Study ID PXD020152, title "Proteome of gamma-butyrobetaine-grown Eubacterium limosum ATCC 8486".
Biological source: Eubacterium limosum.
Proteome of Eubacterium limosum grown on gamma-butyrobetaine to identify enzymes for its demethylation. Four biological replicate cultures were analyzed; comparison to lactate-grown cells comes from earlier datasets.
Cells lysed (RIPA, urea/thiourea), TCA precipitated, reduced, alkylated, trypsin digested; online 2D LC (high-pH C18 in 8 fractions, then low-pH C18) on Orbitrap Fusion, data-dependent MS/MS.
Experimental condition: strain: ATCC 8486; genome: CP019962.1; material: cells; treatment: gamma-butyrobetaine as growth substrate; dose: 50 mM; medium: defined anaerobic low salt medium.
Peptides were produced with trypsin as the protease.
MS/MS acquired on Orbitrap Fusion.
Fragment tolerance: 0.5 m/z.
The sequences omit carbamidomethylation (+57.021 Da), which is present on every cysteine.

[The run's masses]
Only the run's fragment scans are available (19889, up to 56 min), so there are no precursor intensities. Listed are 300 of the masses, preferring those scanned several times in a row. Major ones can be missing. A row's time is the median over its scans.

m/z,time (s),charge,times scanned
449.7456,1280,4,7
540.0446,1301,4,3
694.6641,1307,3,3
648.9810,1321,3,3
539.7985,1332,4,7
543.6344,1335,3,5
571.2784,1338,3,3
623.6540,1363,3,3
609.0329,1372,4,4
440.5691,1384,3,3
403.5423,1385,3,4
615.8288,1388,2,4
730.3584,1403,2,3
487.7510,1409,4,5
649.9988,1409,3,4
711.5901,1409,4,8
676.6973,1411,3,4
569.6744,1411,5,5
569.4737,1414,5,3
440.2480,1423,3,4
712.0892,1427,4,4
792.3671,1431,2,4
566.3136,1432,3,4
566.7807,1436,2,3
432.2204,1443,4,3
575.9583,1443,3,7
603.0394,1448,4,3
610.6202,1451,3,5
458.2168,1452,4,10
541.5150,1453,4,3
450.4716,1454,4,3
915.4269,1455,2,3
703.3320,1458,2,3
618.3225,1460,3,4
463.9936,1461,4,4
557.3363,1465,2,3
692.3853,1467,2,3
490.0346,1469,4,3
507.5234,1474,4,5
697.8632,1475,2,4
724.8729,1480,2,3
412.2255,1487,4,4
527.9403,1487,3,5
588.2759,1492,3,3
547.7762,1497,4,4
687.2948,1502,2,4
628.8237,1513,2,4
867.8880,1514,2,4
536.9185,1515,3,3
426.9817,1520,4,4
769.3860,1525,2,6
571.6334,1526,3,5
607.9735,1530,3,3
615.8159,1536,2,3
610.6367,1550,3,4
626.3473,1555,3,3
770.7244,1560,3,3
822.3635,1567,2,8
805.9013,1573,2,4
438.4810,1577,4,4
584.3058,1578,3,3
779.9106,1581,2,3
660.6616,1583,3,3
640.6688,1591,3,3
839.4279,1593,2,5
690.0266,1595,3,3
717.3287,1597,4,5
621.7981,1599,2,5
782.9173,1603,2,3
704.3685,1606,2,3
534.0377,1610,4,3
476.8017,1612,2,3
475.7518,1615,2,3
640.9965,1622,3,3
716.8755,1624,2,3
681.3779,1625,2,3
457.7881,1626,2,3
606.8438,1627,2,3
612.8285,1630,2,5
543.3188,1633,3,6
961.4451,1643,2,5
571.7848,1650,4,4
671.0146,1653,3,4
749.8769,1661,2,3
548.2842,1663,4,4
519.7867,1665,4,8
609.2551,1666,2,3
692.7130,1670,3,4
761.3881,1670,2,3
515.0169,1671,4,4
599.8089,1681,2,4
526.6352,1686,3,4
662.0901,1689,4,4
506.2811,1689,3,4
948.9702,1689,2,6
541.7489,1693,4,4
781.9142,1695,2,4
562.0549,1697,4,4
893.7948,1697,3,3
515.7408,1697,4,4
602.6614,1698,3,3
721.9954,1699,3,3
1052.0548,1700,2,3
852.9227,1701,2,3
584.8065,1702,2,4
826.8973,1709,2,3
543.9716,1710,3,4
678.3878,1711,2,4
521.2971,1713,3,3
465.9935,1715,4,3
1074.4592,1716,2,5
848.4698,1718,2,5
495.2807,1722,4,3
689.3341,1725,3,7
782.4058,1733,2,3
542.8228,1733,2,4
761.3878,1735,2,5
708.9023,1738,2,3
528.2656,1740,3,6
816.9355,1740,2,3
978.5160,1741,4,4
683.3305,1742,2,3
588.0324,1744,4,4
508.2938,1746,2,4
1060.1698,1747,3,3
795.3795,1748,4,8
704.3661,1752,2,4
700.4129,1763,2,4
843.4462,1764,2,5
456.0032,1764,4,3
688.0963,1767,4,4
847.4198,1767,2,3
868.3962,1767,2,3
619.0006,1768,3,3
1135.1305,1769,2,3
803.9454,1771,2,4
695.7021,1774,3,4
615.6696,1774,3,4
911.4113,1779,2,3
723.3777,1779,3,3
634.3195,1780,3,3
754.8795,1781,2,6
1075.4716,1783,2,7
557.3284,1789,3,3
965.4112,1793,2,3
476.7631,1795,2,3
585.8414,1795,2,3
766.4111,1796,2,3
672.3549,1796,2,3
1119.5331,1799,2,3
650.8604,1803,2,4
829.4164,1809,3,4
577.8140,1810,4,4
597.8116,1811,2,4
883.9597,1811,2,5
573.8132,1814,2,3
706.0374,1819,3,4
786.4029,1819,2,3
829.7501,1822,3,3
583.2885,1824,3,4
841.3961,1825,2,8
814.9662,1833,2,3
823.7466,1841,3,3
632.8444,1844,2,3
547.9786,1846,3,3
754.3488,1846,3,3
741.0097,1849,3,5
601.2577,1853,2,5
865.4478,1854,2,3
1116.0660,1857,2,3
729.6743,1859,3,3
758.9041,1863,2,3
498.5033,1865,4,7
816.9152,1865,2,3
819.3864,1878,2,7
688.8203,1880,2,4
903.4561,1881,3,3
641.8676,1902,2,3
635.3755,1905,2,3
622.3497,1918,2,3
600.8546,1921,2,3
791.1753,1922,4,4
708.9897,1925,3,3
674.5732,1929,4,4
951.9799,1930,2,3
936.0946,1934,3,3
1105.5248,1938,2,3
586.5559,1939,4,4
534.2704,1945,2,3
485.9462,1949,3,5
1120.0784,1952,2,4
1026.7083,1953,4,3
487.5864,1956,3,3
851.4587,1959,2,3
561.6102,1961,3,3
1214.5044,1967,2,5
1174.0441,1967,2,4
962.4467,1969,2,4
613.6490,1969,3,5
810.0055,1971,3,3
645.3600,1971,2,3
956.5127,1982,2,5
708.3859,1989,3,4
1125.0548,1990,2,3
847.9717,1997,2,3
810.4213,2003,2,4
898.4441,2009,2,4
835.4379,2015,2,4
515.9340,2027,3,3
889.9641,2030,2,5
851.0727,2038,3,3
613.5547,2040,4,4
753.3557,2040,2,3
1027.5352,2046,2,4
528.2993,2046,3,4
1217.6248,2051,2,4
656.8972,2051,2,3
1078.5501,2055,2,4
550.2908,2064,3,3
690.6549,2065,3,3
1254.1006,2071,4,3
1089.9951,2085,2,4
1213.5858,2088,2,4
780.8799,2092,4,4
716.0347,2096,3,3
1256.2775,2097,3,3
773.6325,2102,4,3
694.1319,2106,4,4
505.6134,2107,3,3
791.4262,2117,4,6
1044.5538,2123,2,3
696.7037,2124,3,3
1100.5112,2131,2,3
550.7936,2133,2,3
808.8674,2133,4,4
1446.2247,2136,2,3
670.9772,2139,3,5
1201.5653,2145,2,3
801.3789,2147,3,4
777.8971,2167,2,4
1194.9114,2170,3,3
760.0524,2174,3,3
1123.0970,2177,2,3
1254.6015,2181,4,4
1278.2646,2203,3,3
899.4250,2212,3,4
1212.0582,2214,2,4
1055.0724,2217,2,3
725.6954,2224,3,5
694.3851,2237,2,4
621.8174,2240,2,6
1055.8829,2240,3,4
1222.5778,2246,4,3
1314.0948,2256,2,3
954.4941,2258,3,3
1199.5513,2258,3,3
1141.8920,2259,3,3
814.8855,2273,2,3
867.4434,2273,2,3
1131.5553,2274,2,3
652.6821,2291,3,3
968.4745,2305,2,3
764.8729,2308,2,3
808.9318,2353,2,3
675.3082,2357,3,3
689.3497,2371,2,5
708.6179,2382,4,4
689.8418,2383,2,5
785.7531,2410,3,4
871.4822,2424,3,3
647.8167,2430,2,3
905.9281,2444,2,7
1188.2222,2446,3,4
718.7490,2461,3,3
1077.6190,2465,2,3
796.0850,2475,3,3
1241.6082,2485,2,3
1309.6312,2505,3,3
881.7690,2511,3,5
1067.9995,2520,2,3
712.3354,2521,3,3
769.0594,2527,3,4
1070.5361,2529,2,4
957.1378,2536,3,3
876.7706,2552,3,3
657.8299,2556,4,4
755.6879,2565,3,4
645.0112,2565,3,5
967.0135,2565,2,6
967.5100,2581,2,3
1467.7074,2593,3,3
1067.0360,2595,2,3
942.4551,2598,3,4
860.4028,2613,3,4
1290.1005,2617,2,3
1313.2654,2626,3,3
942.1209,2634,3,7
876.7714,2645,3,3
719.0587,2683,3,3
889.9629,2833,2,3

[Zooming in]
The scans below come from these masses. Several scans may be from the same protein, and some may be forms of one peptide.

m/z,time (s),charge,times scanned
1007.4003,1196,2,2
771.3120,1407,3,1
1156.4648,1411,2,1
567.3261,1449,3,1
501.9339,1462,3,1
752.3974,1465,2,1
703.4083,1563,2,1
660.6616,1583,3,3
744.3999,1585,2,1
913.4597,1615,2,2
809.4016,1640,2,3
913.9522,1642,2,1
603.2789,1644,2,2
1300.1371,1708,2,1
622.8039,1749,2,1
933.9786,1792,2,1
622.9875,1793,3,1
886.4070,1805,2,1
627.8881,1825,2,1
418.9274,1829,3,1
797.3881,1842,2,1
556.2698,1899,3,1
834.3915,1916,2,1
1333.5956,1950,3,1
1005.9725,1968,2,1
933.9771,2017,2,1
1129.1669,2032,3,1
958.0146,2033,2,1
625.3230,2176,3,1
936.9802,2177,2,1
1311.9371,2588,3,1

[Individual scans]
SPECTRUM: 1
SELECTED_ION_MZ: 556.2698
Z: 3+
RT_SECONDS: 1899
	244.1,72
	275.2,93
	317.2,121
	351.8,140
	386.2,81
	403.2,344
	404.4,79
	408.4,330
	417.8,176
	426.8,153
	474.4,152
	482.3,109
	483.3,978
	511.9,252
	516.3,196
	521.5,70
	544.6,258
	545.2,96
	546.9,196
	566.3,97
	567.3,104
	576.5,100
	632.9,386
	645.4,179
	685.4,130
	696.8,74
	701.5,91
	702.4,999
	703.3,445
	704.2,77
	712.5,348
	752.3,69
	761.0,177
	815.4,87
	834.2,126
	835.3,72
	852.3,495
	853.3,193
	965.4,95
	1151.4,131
Peak annotations: b2 244.1 | y2 275.2 | y6++ 351.8 | y3-NH3 386.2 | y3 403.2 | y3 M+1 404.4 | y7++ 408.4 | b8-H2O++ 417.8 | b8++ 426.8 | b9-H2O++ 474.4 | b9++ 483.3 | b10++ 511.9 | y4 516.3 | y10++ 544.6 | b11-H2O++ 567.3 | b11++ 576.5 | b12++ 632.9 | y5 645.4 | y6-NH3 685.4 | b13++ 696.8 | y6 702.4 | y6 M+1 703.3 | y13++ 712.5 | b14++ 761.0 | y7 815.4 | b8 852.3 | b8 M+1 853.3 | b9 965.4 | b11 1151.4
Call: DQSTFDSALGELQQK, 99%
From: G5 domain-containing protein (B2M23_10575, A0AAC9W3D7)

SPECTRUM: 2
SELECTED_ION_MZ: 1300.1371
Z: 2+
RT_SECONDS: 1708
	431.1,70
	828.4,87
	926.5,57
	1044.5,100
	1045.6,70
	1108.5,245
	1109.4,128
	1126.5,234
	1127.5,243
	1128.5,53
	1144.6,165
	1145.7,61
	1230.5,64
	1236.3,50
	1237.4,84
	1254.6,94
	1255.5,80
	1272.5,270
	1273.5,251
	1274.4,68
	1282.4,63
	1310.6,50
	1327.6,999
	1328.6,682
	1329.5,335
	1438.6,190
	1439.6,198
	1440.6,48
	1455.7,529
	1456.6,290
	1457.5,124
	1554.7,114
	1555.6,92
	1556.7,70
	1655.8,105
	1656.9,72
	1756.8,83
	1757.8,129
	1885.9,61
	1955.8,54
Peak annotations: y4 431.1 | y8 828.4 | y10 1044.5 | b11-H2O 1126.5 | b11-NH3 1127.5 | b11-NH3 M+1 1128.5 | b11 1144.6 | b11 M+1 1145.7 | y12 1230.5 | b12-H2O 1254.6 | b12 1272.5 | b12 M+1 1273.5 | y13-NH3 1310.6 | y13 1327.6 | y13 M+1 1328.6 | y14-NH3 1438.6 | y14-NH3 M+1 1439.6 | y14 1455.7 | y14 M+1 1456.6 | y15 1554.7 | y16 1655.8 | y16 M+1 1656.9 | y17 1756.8 | y19 1955.8
Call: EGNEITAQTTVQPGETDGNLIAANR, 90%
From: G5 domain-containing protein (B2M23_10575, A0AAC9W3D7)

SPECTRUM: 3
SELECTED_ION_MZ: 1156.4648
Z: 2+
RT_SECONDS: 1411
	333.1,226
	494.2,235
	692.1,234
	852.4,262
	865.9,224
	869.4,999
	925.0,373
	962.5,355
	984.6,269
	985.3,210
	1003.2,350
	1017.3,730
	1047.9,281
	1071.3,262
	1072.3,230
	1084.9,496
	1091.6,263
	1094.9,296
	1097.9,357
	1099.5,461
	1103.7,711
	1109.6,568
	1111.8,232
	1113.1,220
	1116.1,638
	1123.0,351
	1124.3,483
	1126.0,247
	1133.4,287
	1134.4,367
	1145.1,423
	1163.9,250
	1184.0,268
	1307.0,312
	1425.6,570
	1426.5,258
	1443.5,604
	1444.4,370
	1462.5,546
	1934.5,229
Peak annotations: y7-NH3 852.4 | y7 869.4 | y8 984.6 | y9 1113.1 | b12-H2O 1425.6 | b12 1443.5 | b12 M+1 1444.4 | y12 1462.5 | b16-H2O 1934.5
Call: TNFEQTEGYEEDPHCDNAR, 60% / something else, 40%
From: Low specificity L-threonine aldolase (PTZ04_08315, A0ABT5UPB2), if the peptide is right

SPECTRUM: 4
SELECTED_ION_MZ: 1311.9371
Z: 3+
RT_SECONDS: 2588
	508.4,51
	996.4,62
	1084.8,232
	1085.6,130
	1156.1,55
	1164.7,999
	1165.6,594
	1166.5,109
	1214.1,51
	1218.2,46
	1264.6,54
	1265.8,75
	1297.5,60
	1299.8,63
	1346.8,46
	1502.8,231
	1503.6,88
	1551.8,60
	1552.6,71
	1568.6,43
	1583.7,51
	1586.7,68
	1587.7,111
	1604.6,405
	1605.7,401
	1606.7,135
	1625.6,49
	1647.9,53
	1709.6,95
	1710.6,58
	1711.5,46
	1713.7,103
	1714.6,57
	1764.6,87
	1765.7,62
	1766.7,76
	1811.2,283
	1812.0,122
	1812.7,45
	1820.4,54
Peak annotations: y4 508.4 | y8 996.4 | y18++ 1084.8 | y19++ 1164.7 | y20++ 1214.1 | y21++ 1264.6 | y27++ 1551.8 | b16-H2O 1586.7 | b16-NH3 1587.7 | b16 1604.6 | b16 M+1 1605.7 | y28++ 1625.6 | y30++ 1709.6 | y14 1713.7 | y14 M+1 1714.6 | b17 1764.6 | b17 M+1 1765.7 | b33-H2O++ or b33-NH3++ 1811.2
Call: TQPSTPAFVGESDSTVCPDELMTEQDIEEVMTIFK selected as M+2, 85% / TQPSTPAFVGESDSTVCPDELMTEQ(deam)DIEEVMTIFK selected as M+1, 5%
The 1 Da shift has two readings: isotope or deamidation.
From: Pyrroline-5-carboxylate reductase (proC, A0AAC9QVC7)

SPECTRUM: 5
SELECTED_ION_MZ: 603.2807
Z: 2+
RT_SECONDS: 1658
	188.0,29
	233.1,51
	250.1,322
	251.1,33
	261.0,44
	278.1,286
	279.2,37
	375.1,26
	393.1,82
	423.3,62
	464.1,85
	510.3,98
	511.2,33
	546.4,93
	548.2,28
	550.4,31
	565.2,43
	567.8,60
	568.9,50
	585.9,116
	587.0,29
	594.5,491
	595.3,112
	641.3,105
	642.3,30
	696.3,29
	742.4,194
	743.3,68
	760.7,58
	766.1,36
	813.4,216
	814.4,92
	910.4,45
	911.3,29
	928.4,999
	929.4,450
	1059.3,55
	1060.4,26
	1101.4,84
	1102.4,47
Peak annotations: a2 250.1 | b2-NH3 261.0 | b2 278.1 | b3-H2O 375.1 | b3 393.1 | y3 423.3 | b4 464.1 | y4 510.3 | y4 M+1 511.2 | y9++ 546.4 | b5-NH3 548.2 | b5 565.2 | prec-H2O++ 594.5 | y5 641.3 | y5 M+1 642.3 | b6 696.3 | y6 742.4 | y6 M+1 743.3 | y7 813.4 | y7 M+1 814.4 | y8-H2O 910.4 | y8 928.4 | y8 M+1 929.4 | b9 1059.3 | b9 M+1 1060.4
Call: NYDATMSYLK, 99%
From: G5 domain-containing protein (B2M23_10575, A0AAC9W3D7)

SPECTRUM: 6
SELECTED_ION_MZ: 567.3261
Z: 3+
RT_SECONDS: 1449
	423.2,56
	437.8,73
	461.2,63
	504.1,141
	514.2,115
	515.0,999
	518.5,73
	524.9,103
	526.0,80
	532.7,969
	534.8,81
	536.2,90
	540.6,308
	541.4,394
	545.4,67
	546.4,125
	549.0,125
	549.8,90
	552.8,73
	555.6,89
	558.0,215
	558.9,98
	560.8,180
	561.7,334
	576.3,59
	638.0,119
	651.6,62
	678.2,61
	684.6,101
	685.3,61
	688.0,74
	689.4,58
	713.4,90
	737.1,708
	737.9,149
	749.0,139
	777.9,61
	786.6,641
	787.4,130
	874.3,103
Peak annotations: y8++ 437.8 | y4 461.2 | y15+++ 524.9 | prec-H2O+++ 561.7 | y5 576.3 | y12++ 638.0 | b13++ 684.6 | y6 689.4 | b7 713.4 | y14++ 737.1 | b14++ 749.0 | y15++ 786.6 | y8 874.3
Call: KVVVTGEINAIDKEGK, 99%
From: Lipoprotein (B2M23_05380, A0AAC9W2G3)

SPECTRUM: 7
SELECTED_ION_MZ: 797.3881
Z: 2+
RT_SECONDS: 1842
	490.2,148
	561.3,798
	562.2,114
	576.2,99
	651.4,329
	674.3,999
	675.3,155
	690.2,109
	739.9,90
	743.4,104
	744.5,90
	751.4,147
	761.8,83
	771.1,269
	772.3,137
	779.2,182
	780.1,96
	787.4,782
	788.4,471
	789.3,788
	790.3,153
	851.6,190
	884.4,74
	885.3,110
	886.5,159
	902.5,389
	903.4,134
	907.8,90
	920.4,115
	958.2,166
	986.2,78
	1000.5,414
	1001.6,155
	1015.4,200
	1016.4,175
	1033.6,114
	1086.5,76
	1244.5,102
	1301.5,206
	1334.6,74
Peak annotations: y4 490.2 | y5 561.3 | y5 M+1 562.2 | b5-H2O 576.2 | y12++ 651.4 | y6 674.3 | y6 M+1 675.3 | b6-H2O 690.2 | y7 787.4 | y8 886.5 | b8 920.4 | y9 1000.5 | y9 M+1 1001.6 | b9-H2O 1015.4 | b10-H2O 1086.5 | y11 1244.5 | y12 1301.5 | b12 1334.6
Call: EYGN(deam)ENVIIADDIK, 75% / EYGNEN(deam)VIIADDIK, 20%
The site of the modification is ambiguous.
From: G5 domain-containing protein (B2M23_10575, A0AAC9W3D7)

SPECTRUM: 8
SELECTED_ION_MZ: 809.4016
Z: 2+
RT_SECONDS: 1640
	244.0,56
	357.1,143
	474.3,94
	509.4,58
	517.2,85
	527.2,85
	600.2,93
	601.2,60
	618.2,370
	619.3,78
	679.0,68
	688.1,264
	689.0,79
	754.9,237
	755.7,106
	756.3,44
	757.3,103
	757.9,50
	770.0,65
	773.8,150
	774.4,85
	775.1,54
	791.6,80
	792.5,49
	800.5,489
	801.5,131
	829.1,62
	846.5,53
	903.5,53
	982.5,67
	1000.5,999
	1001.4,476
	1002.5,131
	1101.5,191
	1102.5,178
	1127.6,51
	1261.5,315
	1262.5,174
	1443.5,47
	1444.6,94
Peak annotations: b2 244.0 | b3 357.1 | y4 474.3 | b4 517.2 | b5-H2O 600.2 | b5 618.2 | b5 M+1 619.3 | y13-H2O++ 679.0 | y13++ 688.1 | prec-H2O++ 800.5 | y8 846.5 | y9 903.5 | y10-H2O 982.5 | y10 1000.5 | y10 M+1 1001.4 | y11 1101.5 | b11-NH3 1127.6 | y12 1261.5 | y12 M+1 1262.5 | b14 1443.5
Call: DQICTPGGTTIEAVR, 99%
From: Pyrroline-5-carboxylate reductase (proC, A0AAC9QVC7)

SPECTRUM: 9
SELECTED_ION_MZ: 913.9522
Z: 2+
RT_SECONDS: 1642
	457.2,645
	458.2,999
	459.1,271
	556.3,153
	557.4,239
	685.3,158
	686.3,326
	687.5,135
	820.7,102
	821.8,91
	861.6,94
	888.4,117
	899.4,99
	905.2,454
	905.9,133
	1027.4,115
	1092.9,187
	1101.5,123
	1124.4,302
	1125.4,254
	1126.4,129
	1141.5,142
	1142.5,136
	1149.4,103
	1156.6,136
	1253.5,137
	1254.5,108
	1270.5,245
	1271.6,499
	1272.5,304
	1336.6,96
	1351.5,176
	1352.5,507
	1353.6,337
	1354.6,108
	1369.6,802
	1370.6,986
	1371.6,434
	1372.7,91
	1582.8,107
Peak annotations: y4 458.2 | y4 M+1 459.1 | b5 556.3 | y5 557.4 | y6 686.3 | y6 M+1 687.5 | y8 899.4 | prec-H2O++ 905.2 | prec-NH3++ 905.9 | y9 1027.4 | b10-NH3 1124.4 | b10-NH3 M+1 1125.4 | b10 1141.5 | y10 1156.6 | b11-NH3 or y11-H2O 1253.5 | b11 1270.5 | y11 1271.6 | y11 M+1 1272.5 | b12-H2O 1351.5 | b12 1369.6
Call: QNVTIDEQNVEVPDAR, 90%
From: G5 domain-containing protein (B2M23_10575, A0AAC9W3D7) (or a close relative)

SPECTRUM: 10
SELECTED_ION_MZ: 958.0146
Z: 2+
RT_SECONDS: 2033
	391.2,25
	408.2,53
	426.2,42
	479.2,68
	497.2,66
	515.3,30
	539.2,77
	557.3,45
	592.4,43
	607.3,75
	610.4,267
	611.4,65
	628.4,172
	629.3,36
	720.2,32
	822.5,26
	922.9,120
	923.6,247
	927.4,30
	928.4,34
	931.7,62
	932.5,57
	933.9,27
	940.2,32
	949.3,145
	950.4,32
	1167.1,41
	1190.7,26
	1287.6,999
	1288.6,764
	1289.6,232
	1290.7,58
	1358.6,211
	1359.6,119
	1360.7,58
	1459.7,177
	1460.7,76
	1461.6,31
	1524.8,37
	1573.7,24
Peak annotations: y3 391.2 | b6-H2O 539.2 | b6 557.3 | y5 607.3 | b7-H2O 610.4 | b7-H2O M+1 611.4 | b7 628.4 | b7 M+1 629.3 | y16++ 822.5 | prec-H2O++ 949.3 | y11 1190.7 | y12 1287.6 | y12 M+1 1288.6 | y13 1358.6 | y13 M+1 1359.6 | y14 1459.7 | y14 M+1 1460.7 | b16 1524.8
Call: LASALTAPGNDLALTDFPK, 90%
From: Low specificity L-threonine aldolase (PTZ04_08315, A0ABT5UPB2)

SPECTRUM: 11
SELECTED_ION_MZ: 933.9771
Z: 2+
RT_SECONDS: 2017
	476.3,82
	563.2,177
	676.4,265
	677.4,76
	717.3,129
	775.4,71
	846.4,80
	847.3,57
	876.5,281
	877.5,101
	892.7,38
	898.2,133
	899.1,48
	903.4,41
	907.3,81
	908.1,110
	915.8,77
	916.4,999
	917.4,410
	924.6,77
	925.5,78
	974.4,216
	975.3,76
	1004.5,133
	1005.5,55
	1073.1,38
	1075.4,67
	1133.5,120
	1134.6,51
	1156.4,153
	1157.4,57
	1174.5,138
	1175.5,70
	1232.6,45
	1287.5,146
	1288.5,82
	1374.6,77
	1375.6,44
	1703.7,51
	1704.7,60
Peak annotations: y4 476.3 | y5 563.2 | y6 676.4 | y6 M+1 677.4 | b6-NH3 717.3 | y7 775.4 | b7-NH3 846.4 | y8 876.5 | y8 M+1 877.5 | b8-NH3 903.4 | b9-NH3 974.4 | b9-NH3 M+1 975.3 | y10 1004.5 | y10 M+1 1005.5 | b10-NH3 1075.4 | y11 1133.5 | y11 M+1 1134.6 | b11-NH3 1174.5 | b11-NH3 M+1 1175.5 | y12 1232.6 | b12-NH3 1287.5 | b12-NH3 M+1 1288.5 | b13-NH3 1374.6 | b13-NH3 M+1 1375.6 | b16-NH3 1703.7 | b16-NH3 M+1 1704.7
Call: QQYSQVEGATVLSSELK, 99%
From: G5 domain-containing protein (B2M23_10575, A0AAC9W3D7)

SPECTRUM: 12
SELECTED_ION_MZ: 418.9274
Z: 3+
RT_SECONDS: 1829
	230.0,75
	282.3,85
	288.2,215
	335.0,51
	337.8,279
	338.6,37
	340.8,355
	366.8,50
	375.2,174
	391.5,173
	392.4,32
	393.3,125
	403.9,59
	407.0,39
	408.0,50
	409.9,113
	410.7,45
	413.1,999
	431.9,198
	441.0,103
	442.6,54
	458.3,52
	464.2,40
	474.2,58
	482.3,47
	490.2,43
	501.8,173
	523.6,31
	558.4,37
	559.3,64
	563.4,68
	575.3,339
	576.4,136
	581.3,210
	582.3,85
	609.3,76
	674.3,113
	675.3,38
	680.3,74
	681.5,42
Peak annotations: b6-H2O++ 282.3 | y5++ 288.2 | y6++ 337.8 | b7++ 340.8 | y3 375.2 | b8++ 391.5 | prec-H2O+++ 413.1 | b9-H2O++ 431.9 | b9++ 441.0 | b5-H2O 464.2 | y4 474.2 | b5 482.3 | b10++ 490.2 | y5 575.3 | y5 M+1 576.4 | b6 581.3 | b6 M+1 582.3 | y6 674.3 | y6 M+1 675.3 | b7 680.3 | b7 M+1 681.5
Call: APVLTVVTVVEK, 90%
From: G5 domain-containing protein (B2M23_10575, A0AAC9W3D7)

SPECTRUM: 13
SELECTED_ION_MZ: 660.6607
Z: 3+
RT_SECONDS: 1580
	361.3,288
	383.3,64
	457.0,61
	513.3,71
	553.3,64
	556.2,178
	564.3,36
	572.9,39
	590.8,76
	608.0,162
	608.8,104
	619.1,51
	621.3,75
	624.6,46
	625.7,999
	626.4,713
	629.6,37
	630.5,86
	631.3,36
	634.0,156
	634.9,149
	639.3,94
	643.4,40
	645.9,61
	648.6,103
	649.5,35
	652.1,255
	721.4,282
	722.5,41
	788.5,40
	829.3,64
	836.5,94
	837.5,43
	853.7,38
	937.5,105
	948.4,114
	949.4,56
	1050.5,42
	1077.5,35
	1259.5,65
Peak annotations: nothing assigned
Call: no peptide assigned

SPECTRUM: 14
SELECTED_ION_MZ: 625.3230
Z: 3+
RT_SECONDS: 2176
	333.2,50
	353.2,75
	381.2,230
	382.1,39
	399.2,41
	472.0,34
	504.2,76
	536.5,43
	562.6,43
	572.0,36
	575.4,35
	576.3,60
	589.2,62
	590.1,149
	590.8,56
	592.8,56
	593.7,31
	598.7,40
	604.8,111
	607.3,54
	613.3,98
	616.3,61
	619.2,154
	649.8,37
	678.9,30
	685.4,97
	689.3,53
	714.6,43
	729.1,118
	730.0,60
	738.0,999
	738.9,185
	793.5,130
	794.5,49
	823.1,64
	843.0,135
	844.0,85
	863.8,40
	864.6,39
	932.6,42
Peak annotations: y2 333.2 | b4-H2O 381.2 | b4-H2O M+1 382.1 | b4 399.2 | b9++ 472.0 | y4 504.2 | b10++ 536.5 | y5 575.4 | b11++ 592.8 | prec-H2O+++ 619.2 | b13++ 685.4 | y13-H2O++ 729.1 | y13++ 738.0 | y15++ 823.1
Call: EVAVPADFIEINAGNWK selected as M+1, 90%
From: Lipoprotein (B2M23_05380, A0AAC9W2G3)

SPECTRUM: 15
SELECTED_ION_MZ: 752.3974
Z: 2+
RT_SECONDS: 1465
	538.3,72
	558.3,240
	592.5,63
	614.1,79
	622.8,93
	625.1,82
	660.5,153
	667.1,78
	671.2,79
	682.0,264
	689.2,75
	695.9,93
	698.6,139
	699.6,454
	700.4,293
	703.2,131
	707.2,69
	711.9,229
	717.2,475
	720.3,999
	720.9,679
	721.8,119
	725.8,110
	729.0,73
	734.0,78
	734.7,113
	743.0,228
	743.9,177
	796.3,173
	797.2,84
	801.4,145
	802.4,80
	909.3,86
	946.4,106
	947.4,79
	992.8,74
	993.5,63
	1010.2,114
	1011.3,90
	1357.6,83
Peak annotations: y5 558.3 | b12++ 622.8 | y11++ 625.1 | y12++ 660.5 | y13++ 695.9 | b7 703.2 | y7 801.4 | y7 M+1 802.4 | b9 946.4 | b9 M+1 947.4 | b13 1357.6
Call: LAAM(ox)NADKDLNALK, 80% / LASMNADKDLNALK, 15%
The evidence is split between these peptides.
From: G5 domain-containing protein (B2M23_10575, A0AAC9W3D7), if the peptide is right

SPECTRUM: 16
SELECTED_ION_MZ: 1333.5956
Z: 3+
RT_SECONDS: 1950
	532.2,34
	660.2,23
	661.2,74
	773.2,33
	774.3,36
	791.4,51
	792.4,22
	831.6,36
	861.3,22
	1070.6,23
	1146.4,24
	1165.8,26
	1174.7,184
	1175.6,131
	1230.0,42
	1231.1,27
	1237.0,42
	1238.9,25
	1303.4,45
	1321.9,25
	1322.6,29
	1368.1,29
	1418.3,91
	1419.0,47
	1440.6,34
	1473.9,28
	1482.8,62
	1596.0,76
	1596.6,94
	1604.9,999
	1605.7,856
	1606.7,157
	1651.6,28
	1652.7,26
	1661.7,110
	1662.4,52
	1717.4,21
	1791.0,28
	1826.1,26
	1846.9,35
Peak annotations: b4-NH3 532.2 | b5-H2O 660.2 | b5-NH3 661.2 | b6-NH3 774.3 | b6 791.4 | b6 M+1 792.4 | y15++ 831.6 | b9-H2O 1146.4 | y21++ 1174.7 | y23++ 1303.4 | y25++ 1418.3 | y26++ 1482.8 | y28-NH3++ 1596.6 | y28++ 1604.9 | b13 1651.6 | b13 M+1 1652.7 | y15 1661.7
Call: QYQEEIPFETEEQPTDELMTGEEEEVQKGENGQK, 60% / something else, 40%
From: G5 domain-containing protein (B2M23_10575, A0AAC9W3D7), if the peptide is right

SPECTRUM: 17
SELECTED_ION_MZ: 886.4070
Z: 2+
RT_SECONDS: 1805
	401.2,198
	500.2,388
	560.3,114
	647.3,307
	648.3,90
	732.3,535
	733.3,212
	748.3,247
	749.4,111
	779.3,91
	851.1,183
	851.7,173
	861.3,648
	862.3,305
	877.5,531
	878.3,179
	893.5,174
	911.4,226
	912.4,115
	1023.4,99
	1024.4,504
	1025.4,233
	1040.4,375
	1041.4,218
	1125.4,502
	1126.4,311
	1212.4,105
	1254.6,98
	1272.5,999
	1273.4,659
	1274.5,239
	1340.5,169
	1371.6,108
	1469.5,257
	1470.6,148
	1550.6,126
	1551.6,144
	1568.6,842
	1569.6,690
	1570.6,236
Peak annotations: b4 401.2 | b5 500.2 | y5 560.3 | b6 647.3 | b6 M+1 648.3 | y7 732.3 | y7 M+1 733.3 | b7 748.3 | b7 M+1 749.4 | y14++ 779.3 | y8 861.3 | y8 M+1 862.3 | prec-H2O++ 877.5 | b8-H2O 893.5 | b8 911.4 | b8 M+1 912.4 | y9 1024.4 | y9 M+1 1025.4 | b9 1040.4 | b9 M+1 1041.4 | y10 1125.4 | y10 M+1 1126.4 | b11 1212.4 | y11-H2O 1254.6 | y11 1272.5 | y11 M+1 1273.4 | b12 1340.5 | y12 1371.6 | b13 1469.5 | b13 M+1 1470.6 | b14-H2O 1550.6 | b14-NH3 1551.6 | b14 1568.6 | b14 M+1 1569.6
Call: DVDAVFTYEN(deam)GQEVGK, 90%
From: G5 domain-containing protein (B2M23_10575, A0AAC9W3D7)

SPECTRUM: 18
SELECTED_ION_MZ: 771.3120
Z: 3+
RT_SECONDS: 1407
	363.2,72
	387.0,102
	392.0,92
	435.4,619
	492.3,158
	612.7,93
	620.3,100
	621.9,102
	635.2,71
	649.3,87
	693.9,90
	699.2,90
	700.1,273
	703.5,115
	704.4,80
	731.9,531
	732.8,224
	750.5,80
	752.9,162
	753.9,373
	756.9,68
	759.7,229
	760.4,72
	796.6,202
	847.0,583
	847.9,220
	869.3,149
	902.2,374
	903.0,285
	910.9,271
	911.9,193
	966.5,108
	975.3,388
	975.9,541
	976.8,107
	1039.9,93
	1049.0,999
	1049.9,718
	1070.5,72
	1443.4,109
Peak annotations: b3 363.2 | y7++ 435.4 | b4 492.3 | y10-H2O++ 612.7 | b5 620.3 | y10++ 621.9 | y5 635.2 | y11++ 703.5 | y12++ 731.9 | y13++ 796.6 | y14++ 847.0 | y7 869.3 | y16-H2O++ or y8-H2O 966.5 | y16++ 975.3 | y17-H2O++ 1039.9 | y17++ 1049.0 | b9 1070.5 | b12 1443.4
Call: TNFEQTEGYEEDPHCDNAR, 99%
From: Low specificity L-threonine aldolase (PTZ04_08315, A0ABT5UPB2)

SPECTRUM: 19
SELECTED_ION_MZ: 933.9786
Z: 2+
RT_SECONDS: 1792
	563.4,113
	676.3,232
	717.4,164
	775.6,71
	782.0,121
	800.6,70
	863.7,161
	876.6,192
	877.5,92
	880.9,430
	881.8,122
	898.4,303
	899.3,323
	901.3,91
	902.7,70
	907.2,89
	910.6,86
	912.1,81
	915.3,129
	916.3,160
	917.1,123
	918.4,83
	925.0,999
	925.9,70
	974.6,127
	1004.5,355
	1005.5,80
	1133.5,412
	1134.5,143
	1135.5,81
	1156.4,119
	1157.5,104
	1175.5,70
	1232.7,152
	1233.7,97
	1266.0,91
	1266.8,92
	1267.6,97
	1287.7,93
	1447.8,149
Same precursor as scan 11, but 4 min earlier. The peaks in common include scan 11's y5, y6, y7, y8, y10, y11 and y12.
Peak annotations: y5 563.4 | y6 676.3 | b6-NH3 717.4 | y7 775.6 | y8 876.6 | y8 M+1 877.5 | prec-H2O++ 925.0 | b9-NH3 974.6 | y10 1004.5 | y10 M+1 1005.5 | y11 1133.5 | y11 M+1 1134.5 | y12 1232.7 | y12 M+1 1233.7 | b12-NH3 1287.7 | y14 1447.8
Call: QQYSQVEGATVLSSELK, 99%
From: G5 domain-containing protein (B2M23_10575, A0AAC9W3D7)

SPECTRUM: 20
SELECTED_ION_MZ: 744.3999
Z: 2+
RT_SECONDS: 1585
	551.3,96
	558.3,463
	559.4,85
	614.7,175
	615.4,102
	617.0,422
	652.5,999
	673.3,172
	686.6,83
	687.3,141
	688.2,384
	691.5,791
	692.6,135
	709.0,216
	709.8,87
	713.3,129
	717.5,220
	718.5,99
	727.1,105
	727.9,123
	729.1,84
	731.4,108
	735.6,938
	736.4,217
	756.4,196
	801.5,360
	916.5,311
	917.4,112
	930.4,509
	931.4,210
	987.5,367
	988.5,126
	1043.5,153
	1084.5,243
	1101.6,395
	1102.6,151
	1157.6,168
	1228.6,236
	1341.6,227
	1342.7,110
Peak annotations: y10++ 551.3 | y5 558.3 | y5 M+1 559.4 | y11++ 617.0 | y12++ 652.5 | y6 673.3 | b7 687.3 | y13++ 688.2 | prec-H2O++ 735.6 | y7 801.5 | y8 916.5 | y8 M+1 917.4 | b9 930.4 | b9 M+1 931.4 | y9 987.5 | y9 M+1 988.5 | b10 1043.5 | y10-NH3 1084.5 | y10 1101.6 | y10 M+1 1102.6 | b11 1157.6 | b12 1228.6 | b13 1341.6 | b13 M+1 1342.7
Call: LAAMNADKDLNALK, 99%
From: G5 domain-containing protein (B2M23_10575, A0AAC9W3D7)

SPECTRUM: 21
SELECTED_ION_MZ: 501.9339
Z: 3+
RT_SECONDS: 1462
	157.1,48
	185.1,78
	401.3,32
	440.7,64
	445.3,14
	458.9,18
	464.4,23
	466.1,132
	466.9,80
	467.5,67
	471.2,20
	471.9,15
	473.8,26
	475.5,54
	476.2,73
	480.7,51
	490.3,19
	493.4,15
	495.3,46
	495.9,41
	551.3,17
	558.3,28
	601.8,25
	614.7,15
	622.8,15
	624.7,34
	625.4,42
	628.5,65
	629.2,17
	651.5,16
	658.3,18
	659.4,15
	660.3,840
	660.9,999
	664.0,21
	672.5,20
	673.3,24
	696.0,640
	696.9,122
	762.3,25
Against scan 20, the neutral mass is about 15.99 Da heavier. The peaks in common include that scan's y5 and y6. Shifted by that mass, divided by the ion's charge: scan 20's y11++ to 624.7, y12++ to 660.3, y13++ to 696.0.
Peak annotations: a2 157.1 | b2 185.1 | y7++ 401.3 | b9++ 473.8 | y5 558.3 | y11++ 624.7 | y12++ 660.3 | y6 673.3 | y13++ 696.0
Call: LAAM(ox)NADKDLNALK, 75% / LASMNADKDLNALK, 25%
The evidence is split between these peptides.
From: G5 domain-containing protein (B2M23_10575, A0AAC9W3D7), if the peptide is right

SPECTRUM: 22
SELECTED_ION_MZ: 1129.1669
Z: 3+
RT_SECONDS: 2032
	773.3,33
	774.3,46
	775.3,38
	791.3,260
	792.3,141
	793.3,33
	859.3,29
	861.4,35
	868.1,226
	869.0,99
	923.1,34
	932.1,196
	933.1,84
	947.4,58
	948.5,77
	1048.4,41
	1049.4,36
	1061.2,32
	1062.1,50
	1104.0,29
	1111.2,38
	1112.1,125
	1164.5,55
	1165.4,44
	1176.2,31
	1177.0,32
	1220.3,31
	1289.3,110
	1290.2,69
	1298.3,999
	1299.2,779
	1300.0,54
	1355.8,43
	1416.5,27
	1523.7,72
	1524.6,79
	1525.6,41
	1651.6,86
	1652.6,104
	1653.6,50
Peak annotations: b6-H2O 773.3 | b6-NH3 774.3 | b6 791.3 | b6 M+1 792.3 | y15++ 868.1 | y16++ 932.1 | y8 947.4 | y9 1048.4 | b18++ 1104.0 | b9 1164.5 | b9 M+1 1165.4 | y20++ 1176.2 | y22++ 1298.3 | b12 1523.7 | b12 M+1 1524.6 | b13 1651.6 | b13 M+1 1652.6
Call: QYQEEIPFETEEQPTDELMTGEEEEVQK, 90%
From: G5 domain-containing protein (B2M23_10575, A0AAC9W3D7)

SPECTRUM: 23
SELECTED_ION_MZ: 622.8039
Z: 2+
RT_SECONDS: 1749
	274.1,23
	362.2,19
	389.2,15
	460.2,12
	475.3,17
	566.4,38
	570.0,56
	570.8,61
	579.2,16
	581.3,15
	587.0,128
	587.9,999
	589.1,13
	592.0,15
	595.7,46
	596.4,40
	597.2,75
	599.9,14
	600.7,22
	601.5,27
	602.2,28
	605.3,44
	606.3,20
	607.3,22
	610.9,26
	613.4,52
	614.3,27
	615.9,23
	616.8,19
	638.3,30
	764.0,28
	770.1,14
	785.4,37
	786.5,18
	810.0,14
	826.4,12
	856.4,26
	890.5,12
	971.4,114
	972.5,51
Peak annotations: b2 274.1 | y4 362.2 | y10++ 566.4 | b5 607.3 | y6 638.3 | y7 785.4 | y7 M+1 786.5 | y8 856.4 | y9 971.4 | y9 M+1 972.5
Call: LCDAFYIGGTK, 99%
From: Low specificity L-threonine aldolase (PTZ04_08315, A0ABT5UPB2)

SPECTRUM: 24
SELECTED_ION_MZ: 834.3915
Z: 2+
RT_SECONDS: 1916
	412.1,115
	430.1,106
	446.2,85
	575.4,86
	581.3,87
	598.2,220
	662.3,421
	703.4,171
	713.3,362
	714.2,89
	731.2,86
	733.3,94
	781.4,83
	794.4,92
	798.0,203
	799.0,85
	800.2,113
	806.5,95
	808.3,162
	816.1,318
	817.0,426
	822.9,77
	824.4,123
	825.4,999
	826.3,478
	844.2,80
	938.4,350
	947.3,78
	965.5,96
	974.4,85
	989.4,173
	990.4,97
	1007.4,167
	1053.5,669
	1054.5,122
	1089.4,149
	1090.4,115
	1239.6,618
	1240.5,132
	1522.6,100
Peak annotations: y6 703.4 | y13++ 713.3 | b7 781.4 | y7 816.1 | prec-H2O++ 825.4 | b9-H2O 947.3 | b9 965.5 | y9 974.4 | y10 1089.4 | y10 M+1 1090.4
Call: DQSTFDSALGELQQ(deam)K, 30% / DQSTFDSALGELQ(deam)QK, 30% / something else, 40%
The site of the modification is ambiguous.
From: G5 domain-containing protein (B2M23_10575, A0AAC9W3D7), if the peptide is right

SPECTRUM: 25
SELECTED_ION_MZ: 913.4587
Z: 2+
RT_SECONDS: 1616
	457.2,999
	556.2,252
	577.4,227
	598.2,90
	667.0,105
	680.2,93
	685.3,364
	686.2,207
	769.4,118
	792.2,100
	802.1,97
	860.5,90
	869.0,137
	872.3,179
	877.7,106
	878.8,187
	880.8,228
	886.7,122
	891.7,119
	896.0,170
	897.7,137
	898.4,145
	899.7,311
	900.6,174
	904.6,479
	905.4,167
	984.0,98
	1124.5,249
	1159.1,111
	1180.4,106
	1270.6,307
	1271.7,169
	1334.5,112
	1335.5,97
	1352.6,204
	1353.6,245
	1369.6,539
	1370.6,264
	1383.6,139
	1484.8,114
Peak annotations: y4 457.2 | y5 or b5 556.2 | y6 685.3 | y6 M+1 686.2 | y8 898.4 | prec-H2O++ 904.6 | b10-NH3 1124.5 | y11 1270.6 | y11 M+1 1271.7 | b12-NH3 1352.6 | b12 1369.6 | b12 M+1 1370.6 | y12 1383.6 | y13 1484.8
Call: QNVTIDEQNVEVPNAR, 99%
From: G5 domain-containing protein (B2M23_10575, A0AAC9W3D7)

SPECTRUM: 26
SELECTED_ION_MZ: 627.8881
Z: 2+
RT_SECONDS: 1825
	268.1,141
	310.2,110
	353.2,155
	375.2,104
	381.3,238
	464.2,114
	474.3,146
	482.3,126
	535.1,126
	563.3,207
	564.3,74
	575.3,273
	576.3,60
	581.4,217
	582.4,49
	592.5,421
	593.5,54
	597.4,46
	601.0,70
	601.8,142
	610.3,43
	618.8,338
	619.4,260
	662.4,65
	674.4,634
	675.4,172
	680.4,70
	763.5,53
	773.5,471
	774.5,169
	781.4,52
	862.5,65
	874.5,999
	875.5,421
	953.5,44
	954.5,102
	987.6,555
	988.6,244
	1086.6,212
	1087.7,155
The same neutral mass as scan 12, in a different charge state and at about the same time. Shared peaks include that scan's b5, b6, b7, y3, y4, y5 and y6.
Peak annotations: b3 268.1 | a4 353.2 | y3 375.2 | b4 381.3 | b5-H2O 464.2 | y4 474.3 | b5 482.3 | y10-H2O++ 535.1 | b6-H2O 563.3 | y5 575.3 | y5 M+1 576.3 | b6 581.4 | b6 M+1 582.4 | y11++ 592.5 | prec-H2O++ 618.8 | b7-H2O 662.4 | y6 674.4 | y6 M+1 675.4 | b7 680.4 | b8-H2O 763.5 | y7 773.5 | y7 M+1 774.5 | b8 781.4 | b9-H2O 862.5 | y8 874.5 | y8 M+1 875.5 | y9 987.6 | y9 M+1 988.6 | y10 1086.6 | y10 M+1 1087.7
Call: APVLTVVTVVEK, 99%
From: G5 domain-containing protein (B2M23_10575, A0AAC9W3D7)

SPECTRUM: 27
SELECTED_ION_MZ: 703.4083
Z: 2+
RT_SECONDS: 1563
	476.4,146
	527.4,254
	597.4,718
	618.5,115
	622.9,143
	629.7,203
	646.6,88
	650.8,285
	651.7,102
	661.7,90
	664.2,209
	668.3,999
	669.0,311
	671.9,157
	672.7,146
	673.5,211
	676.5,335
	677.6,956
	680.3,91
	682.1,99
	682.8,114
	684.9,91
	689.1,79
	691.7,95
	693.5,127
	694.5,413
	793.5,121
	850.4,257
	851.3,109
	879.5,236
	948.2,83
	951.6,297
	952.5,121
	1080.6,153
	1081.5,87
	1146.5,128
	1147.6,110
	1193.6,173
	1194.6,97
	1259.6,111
Peak annotations: y9++ 476.4 | y5 527.4 | y11++ 597.4 | prec-H2O++ 694.5 | y7 793.5 | y8 850.4 | y8 M+1 851.3 | b8 879.5 | y9 951.6 | y9 M+1 952.5 | y10 1080.6 | y10 M+1 1081.5 | b11 1146.5 | b11 M+1 1147.6 | y11 1193.6 | y11 M+1 1194.6 | b12 1259.6
Call: LVLETGEHPAVLK, 99%
From: Pyrroline-5-carboxylate reductase (proC, A0AAC9QVC7)

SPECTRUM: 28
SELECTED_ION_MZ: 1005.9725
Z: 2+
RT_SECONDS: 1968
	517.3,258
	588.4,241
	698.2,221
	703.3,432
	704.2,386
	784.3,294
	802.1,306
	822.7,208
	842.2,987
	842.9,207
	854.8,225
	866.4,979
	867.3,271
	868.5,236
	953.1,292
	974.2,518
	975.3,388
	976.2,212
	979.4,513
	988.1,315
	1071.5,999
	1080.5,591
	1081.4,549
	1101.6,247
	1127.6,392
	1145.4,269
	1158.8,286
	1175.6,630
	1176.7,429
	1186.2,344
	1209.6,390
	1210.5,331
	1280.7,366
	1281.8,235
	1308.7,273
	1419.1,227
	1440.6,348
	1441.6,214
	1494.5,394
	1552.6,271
Peak annotations: y5 517.3 | y6 588.4 | y7 703.3 | b7-H2O 784.3 | y15++ 842.2 | y8 866.4 | y8 M+1 867.3 | y9 979.4 | y10 1080.5 | b10 1145.4 | y11 1209.6 | y11 M+1 1210.5 | y12 1280.7 | y12 M+1 1281.8 | b11 1308.7 | y13 1440.6 | y13 M+1 1441.6 | b13 1494.5
Call: LDVDQCAETIYN(deam)AGVDVK, 98%
From: G5 domain-containing protein (B2M23_10575, A0AAC9W3D7)

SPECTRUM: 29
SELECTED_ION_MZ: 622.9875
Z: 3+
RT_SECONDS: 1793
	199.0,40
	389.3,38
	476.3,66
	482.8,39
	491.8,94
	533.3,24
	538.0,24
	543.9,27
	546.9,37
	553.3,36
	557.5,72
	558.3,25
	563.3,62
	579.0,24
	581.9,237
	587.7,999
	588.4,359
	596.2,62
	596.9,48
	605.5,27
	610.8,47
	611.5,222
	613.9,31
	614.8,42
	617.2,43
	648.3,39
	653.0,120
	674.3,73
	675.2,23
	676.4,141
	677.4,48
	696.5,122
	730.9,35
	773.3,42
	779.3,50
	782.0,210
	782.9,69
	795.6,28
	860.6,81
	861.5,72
The same neutral mass as scan 11, at another charge, but 4 min earlier. The peaks in common include scan 11's y4, y5 and y6.
Peak annotations: y3 389.3 | y4 476.3 | b10++ 546.9 | y5 563.3 | b11-H2O++ 587.7 | b12++ 653.0 | y6 676.4 | y6 M+1 677.4 | b13++ 696.5
Call: QQYSQVEGATVLSSELK, 90%
From: G5 domain-containing protein (B2M23_10575, A0AAC9W3D7)

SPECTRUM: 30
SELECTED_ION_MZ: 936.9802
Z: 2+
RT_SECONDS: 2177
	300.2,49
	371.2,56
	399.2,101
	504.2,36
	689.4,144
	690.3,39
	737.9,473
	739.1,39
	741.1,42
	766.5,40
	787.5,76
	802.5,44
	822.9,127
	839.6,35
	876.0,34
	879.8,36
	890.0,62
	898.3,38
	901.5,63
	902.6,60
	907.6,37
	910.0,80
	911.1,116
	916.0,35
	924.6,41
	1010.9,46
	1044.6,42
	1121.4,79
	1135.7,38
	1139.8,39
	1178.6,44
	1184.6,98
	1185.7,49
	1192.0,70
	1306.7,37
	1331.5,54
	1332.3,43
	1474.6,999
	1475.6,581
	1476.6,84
Peak annotations: b3 300.2 | a4 371.2 | b4 399.2 | y4 504.2 | y6 689.4 | y6 M+1 690.3 | y13++ 737.9 | y14++ 787.5 | y7 802.5 | y15++ 822.9 | b9-H2O 924.6 | y9 1044.6 | b11 1184.6 | b11 M+1 1185.7 | y11 1306.7 | y13 1474.6 | y13 M+1 1475.6
Call: EVAVPADFIEINAGNWK, 99%
From: Lipoprotein (B2M23_05380, A0AAC9W2G3)

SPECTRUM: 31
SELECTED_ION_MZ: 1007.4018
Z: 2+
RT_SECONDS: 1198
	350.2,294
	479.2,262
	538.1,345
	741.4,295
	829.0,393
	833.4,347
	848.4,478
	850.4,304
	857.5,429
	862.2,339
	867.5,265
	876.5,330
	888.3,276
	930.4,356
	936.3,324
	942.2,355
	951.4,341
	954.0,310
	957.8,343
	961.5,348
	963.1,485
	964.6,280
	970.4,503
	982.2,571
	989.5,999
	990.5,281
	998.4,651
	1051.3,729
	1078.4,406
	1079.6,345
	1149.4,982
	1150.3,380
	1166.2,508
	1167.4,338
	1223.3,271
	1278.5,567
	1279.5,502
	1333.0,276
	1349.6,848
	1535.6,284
Peak annotations: b3 350.2 | b4 479.2 | y9 848.4 | b9 936.3 | prec-H2O++ 998.4 | b10 1051.3 | y11 1078.4 | y12 1149.4 | y12 M+1 1150.3 | b12 1223.3 | y13 1278.5 | y13 M+1 1279.5 | y14 1349.6 | y16 1535.6
Call: YADEGEAEADDGNSGSQGNK, 90%
From: Uncharacterized protein (B2M23_10330, A0AAC9QUH6)

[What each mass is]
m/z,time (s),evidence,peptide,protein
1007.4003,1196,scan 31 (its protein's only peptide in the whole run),YADEGEAEADDGNSGSQGNK,Uncharacterized protein (A0AAC9QUH6) (rests on one peptide)
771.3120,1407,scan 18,TNFEQTEGYEEDPHCDNAR,Low specificity L-threonine aldolase (A0ABT5UPB2)
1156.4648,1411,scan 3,TNFEQTEGYEEDPHCDNAR (uncertain),"Low specificity L-threonine aldolase (A0ABT5UPB2), if the peptide is right"
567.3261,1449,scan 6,KVVVTGEINAIDKEGK,Lipoprotein (A0AAC9W2G3)
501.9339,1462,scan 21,LAAM(ox)NADKDLNALK (uncertain),"G5 domain-containing protein (A0AAC9W3D7), if the peptide is right"
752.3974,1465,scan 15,LAAM(ox)NADKDLNALK (uncertain),"G5 domain-containing protein (A0AAC9W3D7), if the peptide is right"
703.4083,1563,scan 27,LVLETGEHPAVLK,proC
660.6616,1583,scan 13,unknown,-
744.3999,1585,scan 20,LAAMNADKDLNALK,G5 domain-containing protein (A0AAC9W3D7)
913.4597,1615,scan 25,QNVTIDEQNVEVPNAR,G5 domain-containing protein (A0AAC9W3D7)
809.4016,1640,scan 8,DQICTPGGTTIEAVR,proC
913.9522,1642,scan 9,QNVTIDEQNVEVPDAR,G5 domain-containing protein (A0AAC9W3D7) (or a close relative)
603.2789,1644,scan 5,NYDATMSYLK,G5 domain-containing protein (A0AAC9W3D7)
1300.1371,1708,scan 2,EGNEITAQTTVQPGETDGNLIAANR,G5 domain-containing protein (A0AAC9W3D7)
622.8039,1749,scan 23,LCDAFYIGGTK,Low specificity L-threonine aldolase (A0ABT5UPB2)
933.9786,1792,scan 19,QQYSQVEGATVLSSELK,G5 domain-containing protein (A0AAC9W3D7)
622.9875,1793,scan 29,QQYSQVEGATVLSSELK,G5 domain-containing protein (A0AAC9W3D7)
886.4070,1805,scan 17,DVDAVFTYEN(deam)GQEVGK,G5 domain-containing protein (A0AAC9W3D7)
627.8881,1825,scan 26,APVLTVVTVVEK,G5 domain-containing protein (A0AAC9W3D7)
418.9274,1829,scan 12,APVLTVVTVVEK,G5 domain-containing protein (A0AAC9W3D7)
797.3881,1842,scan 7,EYGN(deam)ENVIIADDIK (site uncertain),G5 domain-containing protein (A0AAC9W3D7)
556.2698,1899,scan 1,DQSTFDSALGELQQK,G5 domain-containing protein (A0AAC9W3D7)
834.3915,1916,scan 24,DQSTFDSALGELQQ(deam)K (only a guess),"G5 domain-containing protein (A0AAC9W3D7), if the peptide is right"
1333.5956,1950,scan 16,QYQEEIPFETEEQPTDELMTGEEEEVQKGENGQK (uncertain),"G5 domain-containing protein (A0AAC9W3D7), if the peptide is right"
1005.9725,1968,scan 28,LDVDQCAETIYN(deam)AGVDVK,G5 domain-containing protein (A0AAC9W3D7)
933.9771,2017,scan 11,QQYSQVEGATVLSSELK,G5 domain-containing protein (A0AAC9W3D7)
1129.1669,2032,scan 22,QYQEEIPFETEEQPTDELMTGEEEEVQK,G5 domain-containing protein (A0AAC9W3D7)
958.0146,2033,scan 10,LASALTAPGNDLALTDFPK,Low specificity L-threonine aldolase (A0ABT5UPB2)
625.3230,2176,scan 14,EVAVPADFIEINAGNWK selected as M+1,Lipoprotein (A0AAC9W2G3)
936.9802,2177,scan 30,EVAVPADFIEINAGNWK,Lipoprotein (A0AAC9W2G3)
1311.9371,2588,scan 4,TQPSTPAFVGESDSTVCPDELMTEQDIEEVMTIFK selected as M+2,proC

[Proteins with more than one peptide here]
- Scans 1, 2, 5, 7, 9, 11, 12, 17, 19, 20, 22, 25, 26, 28 and 29: 12 peptides of G5 domain-containing protein (B2M23_10575, A0AAC9W3D7). These scans cover residues 75-89, 93-106, 117-134, 165-232, 239-252, 263-302 and 309-324 of its 492 residues. 1 of the peptides could also come from a close relative. Scans 15, 16, 21 and 24 may belong here too.
- Scans 4, 8 and 27: 3 peptides of Pyrroline-5-carboxylate reductase (proC, A0AAC9QVC7). These scans cover residues 118-152 and 214-241 of its 269 residues.
- Scans 6, 14 and 30: 2 peptides of Lipoprotein (B2M23_05380, A0AAC9W2G3). These scans cover residues 56-72 and 75-90 of its 158 residues.
- Scans 10, 18 and 23: 3 peptides of Low specificity L-threonine aldolase (PTZ04_08315, A0ABT5UPB2). These scans cover residues 23-41 and 173-202 of its 343 residues. Scan 3 may belong here too.